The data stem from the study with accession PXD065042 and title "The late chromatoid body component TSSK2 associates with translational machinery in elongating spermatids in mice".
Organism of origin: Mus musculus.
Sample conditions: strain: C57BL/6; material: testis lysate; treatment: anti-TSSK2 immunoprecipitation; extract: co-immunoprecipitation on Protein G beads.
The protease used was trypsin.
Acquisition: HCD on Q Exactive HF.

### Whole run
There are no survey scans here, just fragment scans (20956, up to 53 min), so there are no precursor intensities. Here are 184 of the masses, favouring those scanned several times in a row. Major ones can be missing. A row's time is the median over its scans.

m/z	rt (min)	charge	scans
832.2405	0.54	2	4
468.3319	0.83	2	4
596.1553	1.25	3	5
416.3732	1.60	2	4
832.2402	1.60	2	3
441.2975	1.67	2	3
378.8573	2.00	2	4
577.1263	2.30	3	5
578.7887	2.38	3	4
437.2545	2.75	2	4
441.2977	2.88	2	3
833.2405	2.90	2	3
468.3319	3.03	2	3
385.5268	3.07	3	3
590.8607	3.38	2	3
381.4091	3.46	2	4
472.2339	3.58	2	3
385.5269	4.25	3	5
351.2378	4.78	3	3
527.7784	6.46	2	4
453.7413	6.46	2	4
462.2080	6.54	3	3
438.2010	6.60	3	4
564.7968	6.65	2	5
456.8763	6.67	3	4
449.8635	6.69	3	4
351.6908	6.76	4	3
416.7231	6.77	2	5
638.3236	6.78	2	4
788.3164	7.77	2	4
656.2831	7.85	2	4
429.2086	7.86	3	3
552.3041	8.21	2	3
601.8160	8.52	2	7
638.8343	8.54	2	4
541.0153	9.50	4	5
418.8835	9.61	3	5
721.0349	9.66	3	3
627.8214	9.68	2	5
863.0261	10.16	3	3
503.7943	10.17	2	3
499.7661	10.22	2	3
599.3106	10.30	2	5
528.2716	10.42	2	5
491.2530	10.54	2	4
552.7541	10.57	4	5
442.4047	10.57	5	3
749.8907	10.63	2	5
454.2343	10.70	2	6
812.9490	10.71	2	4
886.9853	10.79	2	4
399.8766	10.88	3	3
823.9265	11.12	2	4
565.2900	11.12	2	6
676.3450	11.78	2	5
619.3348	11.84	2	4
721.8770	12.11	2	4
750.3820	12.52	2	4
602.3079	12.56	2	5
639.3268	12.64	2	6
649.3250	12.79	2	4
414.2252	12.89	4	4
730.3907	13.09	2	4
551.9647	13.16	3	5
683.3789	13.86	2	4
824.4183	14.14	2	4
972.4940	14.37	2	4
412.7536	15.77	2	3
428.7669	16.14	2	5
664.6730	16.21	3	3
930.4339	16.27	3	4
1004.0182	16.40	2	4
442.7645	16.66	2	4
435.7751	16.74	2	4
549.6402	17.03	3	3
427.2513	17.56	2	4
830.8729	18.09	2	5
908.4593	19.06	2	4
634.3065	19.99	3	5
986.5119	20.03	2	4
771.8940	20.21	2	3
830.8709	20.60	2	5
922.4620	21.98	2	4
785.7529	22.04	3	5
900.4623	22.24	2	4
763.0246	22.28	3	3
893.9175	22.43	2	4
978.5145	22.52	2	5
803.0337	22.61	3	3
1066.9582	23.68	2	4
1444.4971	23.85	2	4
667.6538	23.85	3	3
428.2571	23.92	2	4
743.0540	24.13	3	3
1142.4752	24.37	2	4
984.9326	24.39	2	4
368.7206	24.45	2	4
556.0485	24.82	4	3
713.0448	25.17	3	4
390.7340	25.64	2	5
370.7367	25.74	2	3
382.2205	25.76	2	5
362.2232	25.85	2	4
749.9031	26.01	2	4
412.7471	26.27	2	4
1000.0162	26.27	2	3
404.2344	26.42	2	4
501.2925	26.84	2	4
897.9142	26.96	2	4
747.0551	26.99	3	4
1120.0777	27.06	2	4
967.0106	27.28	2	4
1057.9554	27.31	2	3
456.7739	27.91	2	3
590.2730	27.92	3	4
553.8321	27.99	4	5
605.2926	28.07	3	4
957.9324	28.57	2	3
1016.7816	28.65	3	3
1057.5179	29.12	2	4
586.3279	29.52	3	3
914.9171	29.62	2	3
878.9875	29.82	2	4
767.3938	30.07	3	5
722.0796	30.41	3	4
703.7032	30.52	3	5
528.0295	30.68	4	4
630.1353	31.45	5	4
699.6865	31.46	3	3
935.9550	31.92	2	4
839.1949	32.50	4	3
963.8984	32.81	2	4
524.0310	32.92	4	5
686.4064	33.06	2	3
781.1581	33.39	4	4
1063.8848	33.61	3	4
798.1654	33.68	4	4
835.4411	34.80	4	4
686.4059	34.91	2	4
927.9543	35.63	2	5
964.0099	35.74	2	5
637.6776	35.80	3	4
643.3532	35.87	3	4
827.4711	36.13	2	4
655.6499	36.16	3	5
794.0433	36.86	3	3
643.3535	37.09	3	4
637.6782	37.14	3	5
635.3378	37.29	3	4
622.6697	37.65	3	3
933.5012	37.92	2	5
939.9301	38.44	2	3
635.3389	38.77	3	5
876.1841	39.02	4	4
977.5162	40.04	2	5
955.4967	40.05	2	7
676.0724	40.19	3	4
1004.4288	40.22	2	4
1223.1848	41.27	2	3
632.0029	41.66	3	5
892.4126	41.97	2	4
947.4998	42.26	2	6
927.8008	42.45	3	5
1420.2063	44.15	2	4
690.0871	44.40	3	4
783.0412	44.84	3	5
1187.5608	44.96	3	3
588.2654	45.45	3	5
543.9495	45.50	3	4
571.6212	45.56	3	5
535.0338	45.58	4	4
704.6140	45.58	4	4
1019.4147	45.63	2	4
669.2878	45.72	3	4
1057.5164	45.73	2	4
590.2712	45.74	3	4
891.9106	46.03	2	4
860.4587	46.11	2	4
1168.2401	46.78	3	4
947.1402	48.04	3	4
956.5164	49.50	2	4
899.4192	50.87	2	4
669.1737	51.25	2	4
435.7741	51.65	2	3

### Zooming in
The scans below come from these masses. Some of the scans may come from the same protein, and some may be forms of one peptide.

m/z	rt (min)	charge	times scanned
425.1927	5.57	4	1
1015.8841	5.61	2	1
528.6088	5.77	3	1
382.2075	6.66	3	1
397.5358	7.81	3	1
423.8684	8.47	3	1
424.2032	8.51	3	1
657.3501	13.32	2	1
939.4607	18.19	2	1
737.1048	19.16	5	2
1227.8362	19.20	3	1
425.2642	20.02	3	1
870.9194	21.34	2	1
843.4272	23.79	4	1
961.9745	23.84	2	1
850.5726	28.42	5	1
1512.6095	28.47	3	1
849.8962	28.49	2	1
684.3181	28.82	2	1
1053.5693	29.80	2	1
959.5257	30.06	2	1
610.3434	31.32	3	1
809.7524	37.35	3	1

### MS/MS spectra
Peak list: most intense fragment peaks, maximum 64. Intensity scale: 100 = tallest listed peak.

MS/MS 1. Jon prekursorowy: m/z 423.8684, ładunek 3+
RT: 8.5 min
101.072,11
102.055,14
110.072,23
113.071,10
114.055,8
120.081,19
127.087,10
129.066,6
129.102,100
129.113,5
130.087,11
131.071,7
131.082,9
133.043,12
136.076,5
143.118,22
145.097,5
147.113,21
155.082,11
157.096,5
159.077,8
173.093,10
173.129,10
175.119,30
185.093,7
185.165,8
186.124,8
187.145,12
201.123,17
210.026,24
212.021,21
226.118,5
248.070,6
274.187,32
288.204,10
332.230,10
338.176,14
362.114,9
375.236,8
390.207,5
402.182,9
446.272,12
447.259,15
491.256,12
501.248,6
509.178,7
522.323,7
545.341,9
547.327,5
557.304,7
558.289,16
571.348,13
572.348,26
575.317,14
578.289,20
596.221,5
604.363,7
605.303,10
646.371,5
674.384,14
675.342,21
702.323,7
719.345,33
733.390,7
Annotated peaks: imm Q at 101.072, imm F at 120.081, y1-H2O at 129.102, y1-NH3 at 130.087, a1 at 133.043, y1 at 147.113, b2 at 248.070, y3 at 332.230, b3 at 362.114, y4 at 447.259, b4 at 509.178, y5-H2O at 557.304, y5-NH3 at 558.289, y5 at 575.317, b5 at 596.221, y6 at 674.384
Rank 1: C[+57.0215]SNFSVQDGKK
Confidence in the match: almost certain
Could also be: none
Protein: Meiosis-specific coiled-coil domain-containing protein MEIOC (Meioc, A2AG06)

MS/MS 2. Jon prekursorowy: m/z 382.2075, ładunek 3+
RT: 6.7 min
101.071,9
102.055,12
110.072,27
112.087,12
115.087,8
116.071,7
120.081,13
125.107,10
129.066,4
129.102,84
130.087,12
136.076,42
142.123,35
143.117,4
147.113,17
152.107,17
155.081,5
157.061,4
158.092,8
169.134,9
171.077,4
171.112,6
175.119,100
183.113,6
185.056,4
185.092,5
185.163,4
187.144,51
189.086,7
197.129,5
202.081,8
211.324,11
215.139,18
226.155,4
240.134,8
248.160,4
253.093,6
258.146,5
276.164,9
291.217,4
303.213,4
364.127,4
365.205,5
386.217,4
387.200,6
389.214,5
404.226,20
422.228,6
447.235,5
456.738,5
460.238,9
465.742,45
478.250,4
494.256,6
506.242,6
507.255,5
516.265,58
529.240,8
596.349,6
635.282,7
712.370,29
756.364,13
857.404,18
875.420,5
Annotated peaks: imm R-NH3 at 112.087, y1-NH3 at 158.092, y1 at 175.119, a2 at 187.144, b2-H2O at 197.129, b2 at 215.139, y6++ at 365.205, y3 at 389.214, y7++ at 422.228, y8-H2O++ at 456.738, y8++ at 465.742, y9-H2O++ at 507.255, y9++ at 516.265, y6-NH3 at 712.370
Rank 1: LTSNPSRVDR
Confidence in the match: almost certain
Could also be: none
Protein: Meiosis-specific coiled-coil domain-containing protein MEIOC (Meioc, A2AG06)

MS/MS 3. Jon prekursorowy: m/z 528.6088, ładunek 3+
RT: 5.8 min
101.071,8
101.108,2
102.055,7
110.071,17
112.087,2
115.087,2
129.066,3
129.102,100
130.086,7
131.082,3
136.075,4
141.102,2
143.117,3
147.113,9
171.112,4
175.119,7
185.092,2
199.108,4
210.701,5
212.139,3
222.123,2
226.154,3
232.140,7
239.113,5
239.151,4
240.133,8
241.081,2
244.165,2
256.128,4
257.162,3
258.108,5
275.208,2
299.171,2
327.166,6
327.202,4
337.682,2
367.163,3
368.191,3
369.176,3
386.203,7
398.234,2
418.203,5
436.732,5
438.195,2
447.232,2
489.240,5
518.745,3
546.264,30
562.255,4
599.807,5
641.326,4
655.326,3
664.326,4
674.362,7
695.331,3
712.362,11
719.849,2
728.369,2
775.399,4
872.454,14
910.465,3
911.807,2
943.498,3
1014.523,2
Annotated peaks: imm Q at 101.071, a1 at 101.108, imm E at 102.055, imm R-NH3 at 112.087, internal GA at 129.066, internal PT-CO at 171.112, y1 at 175.119, b3-NH3++ at 185.092, internal PT at 199.108, y2 at 232.140, b2-H2O at 239.151, b2-NH3 at 240.133, internal PSA at 256.128, b2 at 257.162, internal QE at 258.108, internal PSAA at 327.166, internal PTK at 327.202, y7++ at 337.682, b3-H2O at 368.191, b3-NH3 at 369.176, b3 at 386.203, y4 at 418.203, y9++ at 436.732, y5 at 489.240, y6 at 546.264, y13++ at 599.807, b6 at 641.326, y14-H2O++ at 655.326, y14++ at 664.326, y7 at 674.362, b7-NH3 at 695.331, b7 at 712.362, y15-NH3++ at 719.849, y15++ at 728.369, y8 at 775.399, y9 at 872.454, b9 at 910.465, y10 at 943.498, y11 at 1014.523
Rank 1: KQEPSAAPTKGAGEGR
Confidence in the match: almost certain
Could also be: none
Protein: Protein phosphatase 1 regulatory subunit 12B (Ppp1r12b, Q8BG95)

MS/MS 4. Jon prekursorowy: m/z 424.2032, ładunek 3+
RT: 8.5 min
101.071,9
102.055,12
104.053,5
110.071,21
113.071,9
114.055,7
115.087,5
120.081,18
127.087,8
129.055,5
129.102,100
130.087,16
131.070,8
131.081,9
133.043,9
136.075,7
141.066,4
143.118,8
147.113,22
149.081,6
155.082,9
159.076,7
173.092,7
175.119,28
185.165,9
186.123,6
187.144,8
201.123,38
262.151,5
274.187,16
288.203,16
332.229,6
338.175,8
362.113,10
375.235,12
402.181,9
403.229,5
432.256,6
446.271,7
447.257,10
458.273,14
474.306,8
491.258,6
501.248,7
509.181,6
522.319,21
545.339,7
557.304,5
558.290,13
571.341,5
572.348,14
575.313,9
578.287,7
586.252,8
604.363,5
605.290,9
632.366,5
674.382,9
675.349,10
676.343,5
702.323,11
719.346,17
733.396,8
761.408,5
Annotated peaks: imm Q at 101.071, imm F at 120.081, y1-H2O at 129.102, y1-NH3 at 130.087, a1 at 133.043, y1 at 147.113, y3 at 332.229, b3 at 362.113, y4 at 447.257, b4 at 509.181, y5-H2O at 557.304, y5-NH3 at 558.290, y5 at 575.313, y6 at 674.382, y7 at 761.408
Rank 1: C[+57.0215]SNFSVQDGKK picked at isotope +1
Confidence in the match: almost certain
Could also be: none
Protein: Meiosis-specific coiled-coil domain-containing protein MEIOC (Meioc, A2AG06)

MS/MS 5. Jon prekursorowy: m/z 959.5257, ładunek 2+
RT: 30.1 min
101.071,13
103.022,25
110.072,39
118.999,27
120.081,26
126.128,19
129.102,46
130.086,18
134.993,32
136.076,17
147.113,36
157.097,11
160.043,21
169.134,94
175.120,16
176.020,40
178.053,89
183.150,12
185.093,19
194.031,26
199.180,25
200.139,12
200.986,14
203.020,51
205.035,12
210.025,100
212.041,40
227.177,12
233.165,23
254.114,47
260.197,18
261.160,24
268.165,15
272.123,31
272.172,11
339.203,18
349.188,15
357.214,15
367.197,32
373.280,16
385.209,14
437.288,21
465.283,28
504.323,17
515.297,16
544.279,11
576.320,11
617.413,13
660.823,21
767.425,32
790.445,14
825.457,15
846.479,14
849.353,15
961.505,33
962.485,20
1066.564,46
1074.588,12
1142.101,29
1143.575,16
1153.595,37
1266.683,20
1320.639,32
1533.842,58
Annotated peaks: imm Q at 101.071, a2 at 157.097, y1 at 175.120, b2 at 185.093, b3-H2O at 254.114, internal LPG at 268.165, b3 at 272.123, y2 at 272.172, a4 at 357.214, b4-H2O at 367.197, b4 at 385.209, y15++ at 767.425, y10 at 1066.564, y11 at 1153.595, y12 at 1266.683, y15 at 1533.842
Rank 1: SPSLPGLLSPLNQSSPAPR
Confidence in the match: highly likely
Could also be: none
Protein: Isoform 2 of IQ domain-containing protein E (Iqce, Q6PCQ0-2) (or a close relative)

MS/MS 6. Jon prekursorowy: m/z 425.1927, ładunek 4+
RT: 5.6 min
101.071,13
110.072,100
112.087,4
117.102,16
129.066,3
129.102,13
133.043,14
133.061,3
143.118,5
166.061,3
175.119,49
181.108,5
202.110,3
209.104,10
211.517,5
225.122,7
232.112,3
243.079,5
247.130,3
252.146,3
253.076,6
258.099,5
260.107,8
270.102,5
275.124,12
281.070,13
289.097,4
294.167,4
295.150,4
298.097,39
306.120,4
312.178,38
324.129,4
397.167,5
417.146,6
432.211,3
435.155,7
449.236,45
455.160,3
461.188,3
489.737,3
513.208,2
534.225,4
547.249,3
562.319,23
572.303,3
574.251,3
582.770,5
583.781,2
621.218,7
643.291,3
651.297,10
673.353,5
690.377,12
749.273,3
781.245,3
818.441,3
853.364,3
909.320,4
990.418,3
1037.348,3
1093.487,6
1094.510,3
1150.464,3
Annotated peaks: imm Q at 101.071, imm H at 110.072, imm R-NH3 at 112.087, imm C(cam) at 133.043, y1 at 175.119, internal HA-CO at 181.108, internal HA at 209.104, y3++ at 225.122, a2 at 232.112, internal HH-CO at 247.130, b2 at 260.107, internal C[+57.0215]H-CO at 270.102, internal HH at 275.124, internal C[+57.0215]Q at 289.097, y2-H2O at 294.167, y2-NH3 at 295.150, internal C[+57.0215]H at 298.097, y2 at 312.178, internal HAD at 324.129, b3 at 397.167, y3-NH3 at 432.211, internal C[+57.0215]HH at 435.155, y3 at 449.236, internal HHAD at 461.188, y7++ at 489.737, b4 at 534.225, y8++ at 547.249, y4 at 562.319, y9-NH3++ at 574.251, y9++ at 582.770, y10++ at 651.297, y5-NH3 at 673.353, y5 at 690.377, y6 at 818.441, y8 at 1093.487
Rank 1: VC[+57.0215]HHADC[+57.0215]QQLHHR
Confidence in the match: almost certain
Could also be: none
Protein: Pleckstrin homology domain-containing family G member 5 (Plekhg5, Q66T02)

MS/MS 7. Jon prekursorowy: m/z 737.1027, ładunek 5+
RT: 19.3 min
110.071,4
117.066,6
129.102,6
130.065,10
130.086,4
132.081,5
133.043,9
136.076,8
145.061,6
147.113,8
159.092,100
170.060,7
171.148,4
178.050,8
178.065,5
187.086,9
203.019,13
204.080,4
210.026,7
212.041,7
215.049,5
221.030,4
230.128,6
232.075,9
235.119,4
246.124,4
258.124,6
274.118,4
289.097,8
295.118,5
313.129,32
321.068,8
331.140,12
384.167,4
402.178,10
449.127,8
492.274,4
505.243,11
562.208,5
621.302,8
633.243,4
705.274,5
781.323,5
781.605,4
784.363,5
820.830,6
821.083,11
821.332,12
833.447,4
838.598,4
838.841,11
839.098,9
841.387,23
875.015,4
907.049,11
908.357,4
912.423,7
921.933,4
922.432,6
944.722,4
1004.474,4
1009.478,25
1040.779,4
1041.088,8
Annotated peaks: imm H at 110.071, a2 at 117.066, y1-H2O at 129.102, y1-NH3 at 130.086, imm C(cam) at 133.043, imm Y at 136.076, b2 at 145.061, y1 at 147.113, imm W at 159.092, internal AC[+57.0215]-CO at 204.080, internal WA-CO at 230.128, internal AC[+57.0215] at 232.075, internal PH at 235.119, internal SW-CO at 246.124, internal WA at 258.124, internal SW at 274.118, internal C[+57.0215]Q at 289.097, b3-H2O at 313.129, internal C[+57.0215]C[+57.0215] at 321.068, b3 at 331.140, b4-H2O at 384.167, b4 at 402.178, internal C[+57.0215]C[+57.0215]Q at 449.127, y9++ at 505.243, b5 at 562.208, y5 at 621.302, y6 at 784.363, y7 at 841.387, y8 at 912.423, y9 at 1009.478
Rank 1: GSWAC[+57.0215]C[+57.0215]QLPHAVC[+57.0215]C[+57.0215]EDRQHC[+57.0215]C[+57.0215]PAGYTC[+57.0215]NVK
Confidence in the match: highly likely
Could also be: none
Protein: Progranulin (Grn, P28798)

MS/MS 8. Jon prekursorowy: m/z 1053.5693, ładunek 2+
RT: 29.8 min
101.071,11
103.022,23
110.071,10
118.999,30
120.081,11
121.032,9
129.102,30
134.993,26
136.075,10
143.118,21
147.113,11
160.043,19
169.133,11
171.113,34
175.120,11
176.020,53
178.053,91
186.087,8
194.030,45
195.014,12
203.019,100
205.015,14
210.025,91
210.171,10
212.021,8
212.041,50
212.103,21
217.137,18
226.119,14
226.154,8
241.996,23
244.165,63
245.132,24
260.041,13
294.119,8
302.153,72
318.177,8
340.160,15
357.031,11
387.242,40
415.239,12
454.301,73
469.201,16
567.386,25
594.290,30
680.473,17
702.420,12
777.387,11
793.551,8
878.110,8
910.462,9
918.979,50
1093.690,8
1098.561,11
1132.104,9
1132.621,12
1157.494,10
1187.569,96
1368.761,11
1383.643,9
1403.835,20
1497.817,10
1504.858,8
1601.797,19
Annotated peaks: imm Q at 101.071, y1-H2O at 129.102, a2 at 143.118, y1 at 147.113, b2 at 171.113, y2-H2O at 226.154, y2 at 244.165, internal PNQ at 340.160, y4 at 454.301, internal PNQE at 469.201, y5 at 567.386, y6 at 680.473, y7 at 793.551, y16-NH3++ at 910.462, y16++ at 918.979, y10 at 1093.690, y12 at 1368.761, y13 at 1497.817
Rank 1: AVVPNQEC[+57.0215]DTQAILLPLPK
Confidence in the match: almost certain
Could also be: none
Protein: Protein phosphatase Slingshot homolog 2 (Ssh2, Q5SW75)

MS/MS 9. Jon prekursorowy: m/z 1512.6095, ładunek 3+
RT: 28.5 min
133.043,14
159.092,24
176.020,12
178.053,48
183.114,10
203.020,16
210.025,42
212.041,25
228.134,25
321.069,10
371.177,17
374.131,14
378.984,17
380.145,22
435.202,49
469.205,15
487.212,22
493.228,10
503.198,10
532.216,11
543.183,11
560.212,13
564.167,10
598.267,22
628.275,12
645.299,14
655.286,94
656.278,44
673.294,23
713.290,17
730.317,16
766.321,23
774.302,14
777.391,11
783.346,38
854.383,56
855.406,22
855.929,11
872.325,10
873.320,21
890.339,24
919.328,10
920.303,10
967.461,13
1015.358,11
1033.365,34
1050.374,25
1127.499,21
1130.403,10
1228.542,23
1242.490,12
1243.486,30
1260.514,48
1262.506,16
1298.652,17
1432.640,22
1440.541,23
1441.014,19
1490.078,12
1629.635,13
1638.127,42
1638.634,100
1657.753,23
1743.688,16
Annotated peaks: imm C(cam) at 133.043, imm W at 159.092, b2 at 228.134, internal C[+57.0215]C[+57.0215] at 321.069, internal C[+57.0215]PI at 371.177, internal NSGD at 374.131, y3 at 435.202, b5-H2O at 469.205, b5 at 487.212, internal WGC[+57.0215]C[+57.0215] at 564.167, y4 at 598.267, a6 at 645.299, y5 at 655.286, b6 at 673.294, b7-NH3 at 713.290, b7 at 730.317, y6-NH3 at 766.321, y6 at 783.346, y7 at 854.383, b8-H2O at 872.325, b8-NH3 at 873.320, b8 at 890.339, y8 at 967.461, b9-NH3 at 1033.365, b9 at 1050.374, y9 at 1127.499, b10-NH3 at 1130.403, y10 at 1228.542, b11-H2O at 1242.490, b11-NH3 at 1243.486, b11 at 1260.514, y12 at 1432.640, y23++ at 1440.541, y24++ at 1490.078, y27-H2O++ at 1629.635, y27++ at 1638.634, y14 at 1657.753, y29++ at 1743.688
Rank 1: LNSGDWGC[+57.0215]C[+57.0215]PIPEAVC[+57.0215]C[+57.0215]SDN[+0.9840]QHC[+57.0215]C[+57.0215]PQGFTC[+57.0215]LAQGYC[+57.0215]QK
Confidence in the match: more likely than not
Could also be: LNSGDWGC[+57.0215]C[+57.0215]PIPEAVC[+57.0215]C[+57.0215]SDNQ[+0.9840]HC[+57.0215]C[+57.0215]PQGFTC[+57.0215]LAQGYC[+57.0215]QK - less likely
Protein: Progranulin (Grn, P28798)

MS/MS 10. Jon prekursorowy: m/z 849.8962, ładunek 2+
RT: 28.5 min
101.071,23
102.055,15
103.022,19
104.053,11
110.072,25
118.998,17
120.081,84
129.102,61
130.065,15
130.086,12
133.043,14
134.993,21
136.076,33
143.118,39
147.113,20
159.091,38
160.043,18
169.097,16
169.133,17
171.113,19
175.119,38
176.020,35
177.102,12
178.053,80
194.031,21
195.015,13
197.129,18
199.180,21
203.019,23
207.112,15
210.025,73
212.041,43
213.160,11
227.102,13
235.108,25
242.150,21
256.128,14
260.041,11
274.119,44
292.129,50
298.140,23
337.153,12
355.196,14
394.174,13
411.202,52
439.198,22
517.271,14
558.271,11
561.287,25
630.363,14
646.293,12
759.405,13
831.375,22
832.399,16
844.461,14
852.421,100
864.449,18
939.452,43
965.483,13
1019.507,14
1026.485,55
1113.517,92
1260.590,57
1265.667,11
Annotated peaks: imm F at 120.081, y1 at 175.119, a2 at 207.112, b2 at 235.108, b3-H2O at 274.119, b3 at 292.129, a4 at 411.202, b4 at 439.198, y8 at 852.421, y9 at 939.452, y10 at 1026.485, y11 at 1113.517, y12 at 1260.590
Rank 1: FSGFFSSSPSTSAFSR
Confidence in the match: almost certain
Could also be: none
Protein: Pleckstrin homology domain-containing family G member 5 (Plekhg5, Q66T02)

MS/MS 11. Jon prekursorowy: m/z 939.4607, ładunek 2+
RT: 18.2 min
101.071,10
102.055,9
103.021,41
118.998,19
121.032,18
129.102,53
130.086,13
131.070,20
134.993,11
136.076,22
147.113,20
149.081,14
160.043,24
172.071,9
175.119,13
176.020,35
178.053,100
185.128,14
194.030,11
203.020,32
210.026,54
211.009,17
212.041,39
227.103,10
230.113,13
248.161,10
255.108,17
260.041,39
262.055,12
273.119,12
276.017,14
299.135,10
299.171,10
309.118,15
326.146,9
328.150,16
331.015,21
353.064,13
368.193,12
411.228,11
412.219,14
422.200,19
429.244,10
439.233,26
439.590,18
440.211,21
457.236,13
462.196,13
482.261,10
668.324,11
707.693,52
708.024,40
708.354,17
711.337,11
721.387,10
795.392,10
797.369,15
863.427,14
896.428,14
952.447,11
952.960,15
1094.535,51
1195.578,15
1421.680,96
Annotated peaks: imm E at 102.055, y1-H2O at 129.102, y1-NH3 at 130.086, imm Y at 136.076, y1 at 147.113, b2 at 185.128, y2 at 248.161, internal NGT-H2O at 255.108, internal NGT at 273.119, b3 at 299.171, internal TPE at 328.150, y3 at 411.228, a5 at 429.244, b5-H2O at 439.233, b5-NH3 at 440.211, b5 at 457.236, y4 at 482.261, y6 at 668.324, y13++ at 711.337, y7 at 797.369, b9-H2O at 863.427, y8 at 896.428, y10 at 1094.535, y11 at 1195.578, y13 at 1421.680
Rank 1: LANGTPETPTVEADAYTK
Confidence in the match: almost certain
Could also be: none
Protein: Meiosis-specific coiled-coil domain-containing protein MEIOC (Meioc, A2AG06)

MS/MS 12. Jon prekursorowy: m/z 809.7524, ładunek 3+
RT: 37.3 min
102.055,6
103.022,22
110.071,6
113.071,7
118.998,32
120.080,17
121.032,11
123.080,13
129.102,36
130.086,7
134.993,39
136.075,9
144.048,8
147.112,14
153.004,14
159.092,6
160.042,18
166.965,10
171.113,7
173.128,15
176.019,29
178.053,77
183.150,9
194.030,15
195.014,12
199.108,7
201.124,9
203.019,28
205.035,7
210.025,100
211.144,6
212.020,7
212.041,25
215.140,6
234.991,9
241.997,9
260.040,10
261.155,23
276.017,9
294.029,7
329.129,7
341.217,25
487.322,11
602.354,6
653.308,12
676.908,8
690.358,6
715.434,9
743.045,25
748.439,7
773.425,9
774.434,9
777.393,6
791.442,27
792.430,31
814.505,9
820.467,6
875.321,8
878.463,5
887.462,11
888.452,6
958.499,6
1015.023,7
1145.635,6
Annotated peaks: imm E at 102.055, y1-H2O at 129.102, y1-NH3 at 130.086, y1 at 147.112, a2 at 173.128, b2 at 201.124, y2 at 261.155, y4 at 487.322, y5 at 602.354, y12++ at 676.908, y6 at 715.434, y20+++ at 743.045, y7 at 814.505, y15++ at 820.467, y18++ at 1015.023
Rank 1: LSPTNC[+57.0215]DASEPLAEKVLDLINK
Confidence in the match: highly likely
Could also be: none
Protein: Histidine-rich glycoprotein (Hrg, Q9ESB3)

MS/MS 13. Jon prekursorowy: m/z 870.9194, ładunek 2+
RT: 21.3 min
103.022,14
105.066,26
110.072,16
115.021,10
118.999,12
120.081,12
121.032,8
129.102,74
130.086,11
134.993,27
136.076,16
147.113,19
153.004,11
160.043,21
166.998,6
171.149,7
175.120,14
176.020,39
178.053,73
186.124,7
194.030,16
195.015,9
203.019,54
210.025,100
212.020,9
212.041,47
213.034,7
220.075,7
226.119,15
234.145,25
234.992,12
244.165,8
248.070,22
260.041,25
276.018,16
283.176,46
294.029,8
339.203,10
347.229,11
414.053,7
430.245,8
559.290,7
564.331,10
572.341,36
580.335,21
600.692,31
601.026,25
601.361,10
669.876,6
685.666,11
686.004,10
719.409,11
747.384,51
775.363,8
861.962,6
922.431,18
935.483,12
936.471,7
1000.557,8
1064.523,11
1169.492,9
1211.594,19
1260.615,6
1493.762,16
Annotated peaks: imm F at 120.081, y1-H2O at 129.102, y1-NH3 at 130.086, y1 at 147.113, a2 at 220.075, y2 at 234.145, b2 at 248.070, internal PGK at 283.176, internal PQI at 339.203, y3 at 347.229, internal PGKF at 430.245, internal PGKFE at 559.290, y5 at 572.341, y6 at 719.409, y13++ at 747.384, y8 at 935.483, y9 at 1064.523, b10 at 1169.492, y10 at 1211.594, y13 at 1493.762
Rank 1: SC[+57.0215]PGKFESEFPQISK
Confidence in the match: almost certain
Could also be: none
Protein: Histidine-rich glycoprotein (Hrg, Q9ESB3)

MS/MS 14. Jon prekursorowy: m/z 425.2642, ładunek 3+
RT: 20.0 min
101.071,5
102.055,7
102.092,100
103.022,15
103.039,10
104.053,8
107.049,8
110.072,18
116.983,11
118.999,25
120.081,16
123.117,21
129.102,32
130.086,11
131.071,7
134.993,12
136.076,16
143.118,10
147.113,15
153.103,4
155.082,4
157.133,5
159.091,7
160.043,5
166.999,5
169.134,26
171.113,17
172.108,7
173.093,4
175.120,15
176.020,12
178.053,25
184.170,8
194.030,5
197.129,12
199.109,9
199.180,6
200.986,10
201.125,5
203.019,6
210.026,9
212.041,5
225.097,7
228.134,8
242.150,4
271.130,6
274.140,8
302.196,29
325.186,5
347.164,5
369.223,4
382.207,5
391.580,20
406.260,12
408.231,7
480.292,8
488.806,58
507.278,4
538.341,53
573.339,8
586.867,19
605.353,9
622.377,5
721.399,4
Annotated peaks: imm Q at 101.071, a2 at 171.113, y1 at 175.120, b2 at 199.109, internal PVQ at 325.186, y3 at 369.223, y10+++ at 391.580, b4-H2O at 408.231, y8-NH3++ at 480.292, y8++ at 488.806, y9++ at 538.341, y10++ at 586.867, y5-NH3 at 605.353, y5 at 622.377
Rank 1: TPVQLLPRPPR
Confidence in the match: almost certain
Could also be: none
Protein: Pleckstrin homology domain-containing family G member 5 (Plekhg5, Q66T02)

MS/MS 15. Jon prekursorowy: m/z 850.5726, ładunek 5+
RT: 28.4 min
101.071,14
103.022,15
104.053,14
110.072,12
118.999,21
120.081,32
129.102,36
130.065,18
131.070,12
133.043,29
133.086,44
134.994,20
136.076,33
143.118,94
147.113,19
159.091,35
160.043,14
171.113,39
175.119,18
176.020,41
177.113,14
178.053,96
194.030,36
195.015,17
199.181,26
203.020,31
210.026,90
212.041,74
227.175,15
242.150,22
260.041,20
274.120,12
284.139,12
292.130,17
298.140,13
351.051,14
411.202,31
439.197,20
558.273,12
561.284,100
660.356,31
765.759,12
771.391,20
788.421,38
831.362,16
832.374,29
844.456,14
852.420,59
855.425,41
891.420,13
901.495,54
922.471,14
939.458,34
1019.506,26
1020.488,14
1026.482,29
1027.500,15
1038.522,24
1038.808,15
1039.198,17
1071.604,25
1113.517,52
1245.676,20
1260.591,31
Annotated peaks: imm Q at 101.071, imm M at 104.053, imm H at 110.072, imm F at 120.081, y1-H2O at 129.102, imm C(cam) at 133.043, a2 at 143.118, y1 at 147.113, imm W at 159.091, b2 at 171.113, y4 at 561.284, y5 at 660.356, y6-NH3 at 771.391, y6 at 788.421, y7 at 901.495, y9 at 1071.604
Rank 1: AVC[+57.0215]C[+57.0215]EDHIHC[+57.0215]C[+57.0215]PAGFQC[+57.0215]HTEKGTC[+57.0215]EMGILQVPWMK picked at isotope +2
Confidence in the match: about even
Could also be: none
Protein: Progranulin (Grn, P28798), if the peptide is right

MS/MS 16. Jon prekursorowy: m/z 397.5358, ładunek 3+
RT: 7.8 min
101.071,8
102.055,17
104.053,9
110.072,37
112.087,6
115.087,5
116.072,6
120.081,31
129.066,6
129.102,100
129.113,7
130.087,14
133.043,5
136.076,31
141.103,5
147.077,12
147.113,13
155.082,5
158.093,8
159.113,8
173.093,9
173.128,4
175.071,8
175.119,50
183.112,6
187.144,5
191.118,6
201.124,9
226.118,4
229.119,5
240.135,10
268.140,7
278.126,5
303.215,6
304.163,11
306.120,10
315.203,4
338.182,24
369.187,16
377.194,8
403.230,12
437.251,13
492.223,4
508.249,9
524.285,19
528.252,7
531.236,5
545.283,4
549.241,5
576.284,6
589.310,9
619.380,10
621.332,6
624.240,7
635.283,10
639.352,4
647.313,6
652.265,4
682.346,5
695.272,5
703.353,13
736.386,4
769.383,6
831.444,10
Annotated peaks: a1 at 101.071, imm H at 110.072, imm R-NH3 at 112.087, imm R at 129.113, imm Y at 136.076, a2 at 158.093, y1 at 175.119, y5-H2O++ at 304.163, b3-NH3 at 306.120, y2 at 338.182, y3 at 437.251, b5-NH3 at 492.223, y4 at 524.285, b6-NH3 at 549.241, y6 at 682.346, y7 at 769.383
Rank 1: QGHVSGTSVYR
Confidence in the match: almost certain
Could also be: none
Protein: Isoform 2 of IQ domain-containing protein E (Iqce, Q6PCQ0-2) (or a close relative)
Probably mixed in: VEKKNWVER, 3+, precursor 396.56. Ions: b2 at 229.119, y3 at 403.230, y4 at 589.310, y5 at 703.353, y6 at 831.444

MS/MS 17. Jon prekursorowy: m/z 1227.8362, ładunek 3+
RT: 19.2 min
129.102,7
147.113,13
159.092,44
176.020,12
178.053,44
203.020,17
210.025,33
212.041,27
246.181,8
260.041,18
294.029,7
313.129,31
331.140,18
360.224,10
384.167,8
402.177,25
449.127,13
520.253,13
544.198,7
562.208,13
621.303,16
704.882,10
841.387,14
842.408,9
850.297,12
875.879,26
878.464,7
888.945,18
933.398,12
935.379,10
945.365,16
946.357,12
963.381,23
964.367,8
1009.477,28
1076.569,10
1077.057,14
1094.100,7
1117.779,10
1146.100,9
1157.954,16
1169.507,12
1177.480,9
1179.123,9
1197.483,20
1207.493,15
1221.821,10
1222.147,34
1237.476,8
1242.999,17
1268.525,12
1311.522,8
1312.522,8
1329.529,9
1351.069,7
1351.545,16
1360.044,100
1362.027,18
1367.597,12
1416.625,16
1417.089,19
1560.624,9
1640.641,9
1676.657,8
Same neutral mass as scan 7, at another charge and at about the same time. The peaks in common include scan 7's b3, b4, b5, y1, y5, y7 and y9.
Annotated peaks: y1-H2O at 129.102, y1 at 147.113, imm W at 159.092, y2 at 246.181, b3-H2O at 313.129, b3 at 331.140, y3 at 360.224, b4-H2O at 384.167, b4 at 402.177, internal C[+57.0215]C[+57.0215]Q at 449.127, y4 at 520.253, b5-H2O at 544.198, b5 at 562.208, y5 at 621.303, y7 at 841.387, b7 at 850.297, y14++ at 875.879, y15++ at 933.398, a8 at 935.379, b8-H2O at 945.365, b8-NH3 at 946.357, b8 at 963.381, y9 at 1009.477, y27+++ at 1117.779, y18++ at 1157.954, y10 at 1169.507, b10 at 1197.483, y19++ at 1207.493, prec-H2O+++ at 1221.821, prec-NH3+++ at 1222.147, y20++ at 1242.999, b11 at 1268.525, y21++ at 1311.522, y11-NH3 at 1312.522, y11 at 1329.529, y22-NH3++ at 1351.545, y22++ at 1360.044, b12 at 1367.597, y25++ at 1560.624, y26++ at 1640.641
Rank 1: GSWAC[+57.0215]C[+57.0215]QLPHAVC[+57.0215]C[+57.0215]EDRQHC[+57.0215]C[+57.0215]PAGYTC[+57.0215]NVK
Confidence in the match: almost certain
Could also be: none
Protein: Progranulin (Grn, P28798)

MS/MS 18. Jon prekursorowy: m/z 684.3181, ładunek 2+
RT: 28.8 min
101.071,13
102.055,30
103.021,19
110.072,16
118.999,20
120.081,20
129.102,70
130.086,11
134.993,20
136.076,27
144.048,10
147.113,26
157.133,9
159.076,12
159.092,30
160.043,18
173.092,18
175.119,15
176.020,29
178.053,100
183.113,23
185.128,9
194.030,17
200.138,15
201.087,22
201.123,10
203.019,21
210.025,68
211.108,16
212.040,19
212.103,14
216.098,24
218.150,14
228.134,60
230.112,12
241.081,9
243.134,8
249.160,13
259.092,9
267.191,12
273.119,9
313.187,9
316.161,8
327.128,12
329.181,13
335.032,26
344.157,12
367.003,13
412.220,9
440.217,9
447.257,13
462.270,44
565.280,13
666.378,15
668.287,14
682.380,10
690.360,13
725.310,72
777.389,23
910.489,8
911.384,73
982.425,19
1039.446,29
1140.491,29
Annotated peaks: imm F at 120.081, y1-H2O at 129.102, y1-NH3 at 130.086, y1 at 147.113, imm W at 159.092, a2 at 200.138, y2-NH3 at 201.123, b2-NH3 at 211.108, internal TGA-H2O at 212.103, y2 at 218.150, b2 at 228.134, internal TGA at 230.112, internal NTG at 273.119, b3 at 329.181, internal NTGA at 344.157, b5-NH3 at 440.217, y4 at 462.270, y5 at 565.280, y6 at 668.287, y7 at 725.310, y8 at 911.384, y9 at 982.425, y10 at 1039.446, y11 at 1140.491
Rank 1: LNTGAWGCCPFAK
Confidence in the match: almost certain
Could also be: none
Protein: Progranulin (Grn, P28798)

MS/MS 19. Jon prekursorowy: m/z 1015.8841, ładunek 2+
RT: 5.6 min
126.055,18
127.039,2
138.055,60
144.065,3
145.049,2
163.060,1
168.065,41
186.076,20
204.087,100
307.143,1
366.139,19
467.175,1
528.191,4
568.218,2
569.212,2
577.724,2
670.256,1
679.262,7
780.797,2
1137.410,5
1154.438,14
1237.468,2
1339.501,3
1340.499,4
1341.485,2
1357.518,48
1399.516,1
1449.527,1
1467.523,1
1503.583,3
Annotated peaks: HexNAc fragment oxonium at 138.055, HexNAc fragment oxonium at 144.065, HexNAc-2H2O oxonium at 168.065, HexNAc-H2O oxonium at 186.076, HexNAc oxonium at 204.087, y2 at 307.143, HexHexNAc oxonium at 366.139, y3 at 467.175, Hex2HexNAc oxonium at 528.191, y4 at 568.218, Y0++ at 577.724, b6-H2O at 670.256, Y1++ at 679.262, Y2++ at 780.797, Y0 at 1154.438, Y1 at 1357.518, Y1+Fuc at 1503.583
Rank 1: C[+57.0215]PTNNTC[+57.0215]C[+57.0215]K + an N-glycan of composition HexNAc2Hex2Fuc1 (+876.322 Da) (site open)
Confidence in the match: highly likely
Could also be: none
Protein: Progranulin (Grn, P28798)

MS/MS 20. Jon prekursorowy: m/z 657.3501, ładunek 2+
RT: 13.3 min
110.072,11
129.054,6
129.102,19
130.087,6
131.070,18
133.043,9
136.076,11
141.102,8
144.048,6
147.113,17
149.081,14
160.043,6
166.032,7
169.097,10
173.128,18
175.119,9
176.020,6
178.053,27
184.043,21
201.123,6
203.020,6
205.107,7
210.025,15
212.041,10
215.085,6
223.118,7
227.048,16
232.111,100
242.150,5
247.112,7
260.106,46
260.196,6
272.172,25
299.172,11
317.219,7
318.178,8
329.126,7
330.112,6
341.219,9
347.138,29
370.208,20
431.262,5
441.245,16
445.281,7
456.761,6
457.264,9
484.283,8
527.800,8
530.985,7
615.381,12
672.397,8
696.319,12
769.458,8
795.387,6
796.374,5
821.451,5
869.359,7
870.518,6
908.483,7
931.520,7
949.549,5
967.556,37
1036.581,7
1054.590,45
Annotated peaks: imm H at 110.072, y1-H2O at 129.102, y1-NH3 at 130.087, a1 at 133.043, y1 at 147.113, a2 at 232.111, b2 at 260.106, y2 at 260.196, b3-H2O at 329.126, b3 at 347.138, y9++ at 484.283, y10++ at 527.800, y7 at 769.458, y9-H2O at 949.549, y9 at 967.556, y10-H2O at 1036.581, y10 at 1054.590
Rank 1: C[+57.0215]VSPTGTHTLLK
Confidence in the match: almost certain
Could also be: none
Protein: Progranulin (Grn, P28798)

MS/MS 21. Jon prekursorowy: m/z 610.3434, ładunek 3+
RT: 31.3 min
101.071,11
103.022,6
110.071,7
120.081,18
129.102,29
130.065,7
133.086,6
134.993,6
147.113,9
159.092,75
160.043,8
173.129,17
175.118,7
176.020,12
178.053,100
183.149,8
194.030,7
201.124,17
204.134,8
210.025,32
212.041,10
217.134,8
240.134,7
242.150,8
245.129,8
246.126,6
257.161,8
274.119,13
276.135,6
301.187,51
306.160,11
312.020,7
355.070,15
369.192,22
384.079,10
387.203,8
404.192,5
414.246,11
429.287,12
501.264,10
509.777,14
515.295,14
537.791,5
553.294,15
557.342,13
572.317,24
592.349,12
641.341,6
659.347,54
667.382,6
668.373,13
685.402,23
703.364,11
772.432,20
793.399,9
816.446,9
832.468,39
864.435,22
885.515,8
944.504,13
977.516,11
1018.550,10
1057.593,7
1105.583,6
Annotated peaks: imm Q at 101.071, y1 at 175.118, y4 at 414.246, y5 at 515.295, y6 at 572.317, y7-H2O at 641.341, y7 at 659.347, b7 at 703.364, y8 at 772.432, b8 at 816.446, y9 at 885.515, b9 at 944.504, b10 at 1057.593
Rank 1: SKSEASLLQLLSGTPAAR
Confidence in the match: almost certain
Could also be: none
Protein: Pleckstrin homology domain-containing family G member 5 (Plekhg5, Q66T02)

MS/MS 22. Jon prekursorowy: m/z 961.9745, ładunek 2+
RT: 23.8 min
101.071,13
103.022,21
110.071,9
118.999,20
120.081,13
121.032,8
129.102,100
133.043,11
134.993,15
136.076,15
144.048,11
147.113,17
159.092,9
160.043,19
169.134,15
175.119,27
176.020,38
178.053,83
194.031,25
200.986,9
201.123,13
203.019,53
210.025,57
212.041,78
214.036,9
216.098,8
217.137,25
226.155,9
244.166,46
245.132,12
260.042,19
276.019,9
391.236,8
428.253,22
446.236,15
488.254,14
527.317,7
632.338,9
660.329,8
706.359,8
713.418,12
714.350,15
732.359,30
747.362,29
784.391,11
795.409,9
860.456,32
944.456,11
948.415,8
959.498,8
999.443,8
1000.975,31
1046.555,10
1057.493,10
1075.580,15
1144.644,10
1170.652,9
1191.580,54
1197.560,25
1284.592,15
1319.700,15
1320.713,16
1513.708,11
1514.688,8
Annotated peaks: imm Q at 101.071, imm F at 120.081, y1-H2O at 129.102, y1 at 147.113, y2-H2O at 226.155, y2 at 244.166, y3 at 391.236, y6-NH3 at 706.359, b6-H2O at 714.350, b6 at 732.359, y10 at 1191.580, b13-H2O at 1514.688
Rank 1: KMEETIPDQQNFAFPK
Confidence in the match: highly likely
Could also be: none
Protein: Meiosis-specific coiled-coil domain-containing protein MEIOC (Meioc, A2AG06)

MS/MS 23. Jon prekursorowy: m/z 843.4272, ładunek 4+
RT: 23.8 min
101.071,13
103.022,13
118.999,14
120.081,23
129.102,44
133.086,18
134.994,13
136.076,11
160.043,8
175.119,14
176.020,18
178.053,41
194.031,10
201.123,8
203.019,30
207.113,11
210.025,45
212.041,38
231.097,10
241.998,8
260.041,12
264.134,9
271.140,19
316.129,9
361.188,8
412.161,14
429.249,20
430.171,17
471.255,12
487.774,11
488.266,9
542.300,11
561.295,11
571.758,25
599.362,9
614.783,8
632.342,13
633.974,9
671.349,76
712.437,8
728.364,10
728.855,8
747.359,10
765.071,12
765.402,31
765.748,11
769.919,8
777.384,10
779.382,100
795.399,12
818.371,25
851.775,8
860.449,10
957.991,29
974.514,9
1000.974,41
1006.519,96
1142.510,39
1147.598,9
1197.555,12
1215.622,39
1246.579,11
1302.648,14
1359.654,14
Annotated peaks: imm Q at 101.071, imm F at 120.081, y1 at 175.119, b2 at 231.097, internal PPSFL at 542.300, b11-H2O++ at 614.783, y17+++ at 671.349, b13++ at 728.855, b14++ at 777.384, b7 at 818.371, y22+++ at 851.775, y16++ at 957.991, y17++ at 1006.519, b11 at 1246.579, b12 at 1359.654
Rank 1: TEMKQEAPPSFLPPEASQLKTDRPQFQNR
Confidence in the match: highly likely
Could also be: none
Protein: Heterogeneous nuclear ribonucleoprotein U-like protein 1 (Hnrnpul1, Q8VDM6)

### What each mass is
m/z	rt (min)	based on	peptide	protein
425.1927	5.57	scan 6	VC[+57.0215]HHADC[+57.0215]QQLHHR	Plekhg5
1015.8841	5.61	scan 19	C[+57.0215]PTNNTC[+57.0215]C[+57.0215]K with an N-glycan of composition HexNAc2Hex2Fuc1 (+876.322 Da); the site is not settled	Grn
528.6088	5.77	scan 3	KQEPSAAPTKGAGEGR	Ppp1r12b
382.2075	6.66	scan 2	LTSNPSRVDR	Meioc
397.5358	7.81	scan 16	QGHVSGTSVYR	Iqce (or a close relative)
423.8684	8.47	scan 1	C[+57.0215]SNFSVQDGKK	Meioc
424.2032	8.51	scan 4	C[+57.0215]SNFSVQDGKK picked at isotope +1	Meioc
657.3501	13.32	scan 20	C[+57.0215]VSPTGTHTLLK	Grn
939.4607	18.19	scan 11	LANGTPETPTVEADAYTK	Meioc
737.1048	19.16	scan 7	GSWAC[+57.0215]C[+57.0215]QLPHAVC[+57.0215]C[+57.0215]EDRQHC[+57.0215]C[+57.0215]PAGYTC[+57.0215]NVK	Grn
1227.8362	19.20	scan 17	GSWAC[+57.0215]C[+57.0215]QLPHAVC[+57.0215]C[+57.0215]EDRQHC[+57.0215]C[+57.0215]PAGYTC[+57.0215]NVK	Grn
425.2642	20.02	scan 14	TPVQLLPRPPR	Plekhg5
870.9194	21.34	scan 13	SC[+57.0215]PGKFESEFPQISK	Hrg
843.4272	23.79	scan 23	TEMKQEAPPSFLPPEASQLKTDRPQFQNR	Hnrnpul1
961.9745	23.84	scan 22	KMEETIPDQQNFAFPK	Meioc
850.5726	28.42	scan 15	AVC[+57.0215]C[+57.0215]EDHIHC[+57.0215]C[+57.0215]PAGFQC[+57.0215]HTEKGTC[+57.0215]EMGILQVPWMK picked at isotope +2 (uncertain)	Grn, if the peptide is right
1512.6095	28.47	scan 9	LNSGDWGC[+57.0215]C[+57.0215]PIPEAVC[+57.0215]C[+57.0215]SDN[+0.9840]QHC[+57.0215]C[+57.0215]PQGFTC[+57.0215]LAQGYC[+57.0215]QK (site uncertain)	Grn
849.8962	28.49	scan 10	FSGFFSSSPSTSAFSR	Plekhg5
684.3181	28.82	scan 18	LNTGAWGCCPFAK	Grn
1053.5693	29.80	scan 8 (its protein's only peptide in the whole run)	AVVPNQEC[+57.0215]DTQAILLPLPK	Ssh2 (rests on one peptide)
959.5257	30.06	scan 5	SPSLPGLLSPLNQSSPAPR	Iqce (or a close relative)
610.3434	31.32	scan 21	SKSEASLLQLLSGTPAAR	Plekhg5
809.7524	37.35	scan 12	LSPTNC[+57.0215]DASEPLAEKVLDLINK	Hrg

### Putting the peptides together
- Scans 1, 2, 4, 11 and 22: 4 peptides of Meiosis-specific coiled-coil domain-containing protein MEIOC (Meioc, A2AG06). These scans cover residues 347-375, 386-401 and 809-818 of its 965 residues.
- Scans 5 and 16: 2 peptides of Isoform 2 of IQ domain-containing protein E (Iqce, Q6PCQ0-2). These scans cover residues 86-96 and 538-556 of its 761 residues. Each could also come from a close relative.
- Scans 6, 10, 14 and 21: 4 peptides of Pleckstrin homology domain-containing family G member 5 (Plekhg5, Q66T02). These scans cover residues 41-53, 319-334, 922-932 and 936-953 of its 1073 residues.
- Scans 7, 9, 17, 18, 19 and 20: 5 peptides of Progranulin (Grn, P28798). These scans cover residues 177-188, 297-309, 370-416 and 460-489 of its 589 residues. Scan 15 may belong here too.
- Scans 12 and 13: 2 peptides of Histidine-rich glycoprotein (Hrg, Q9ESB3). These scans cover residues 19-40 and 503-517 of its 525 residues.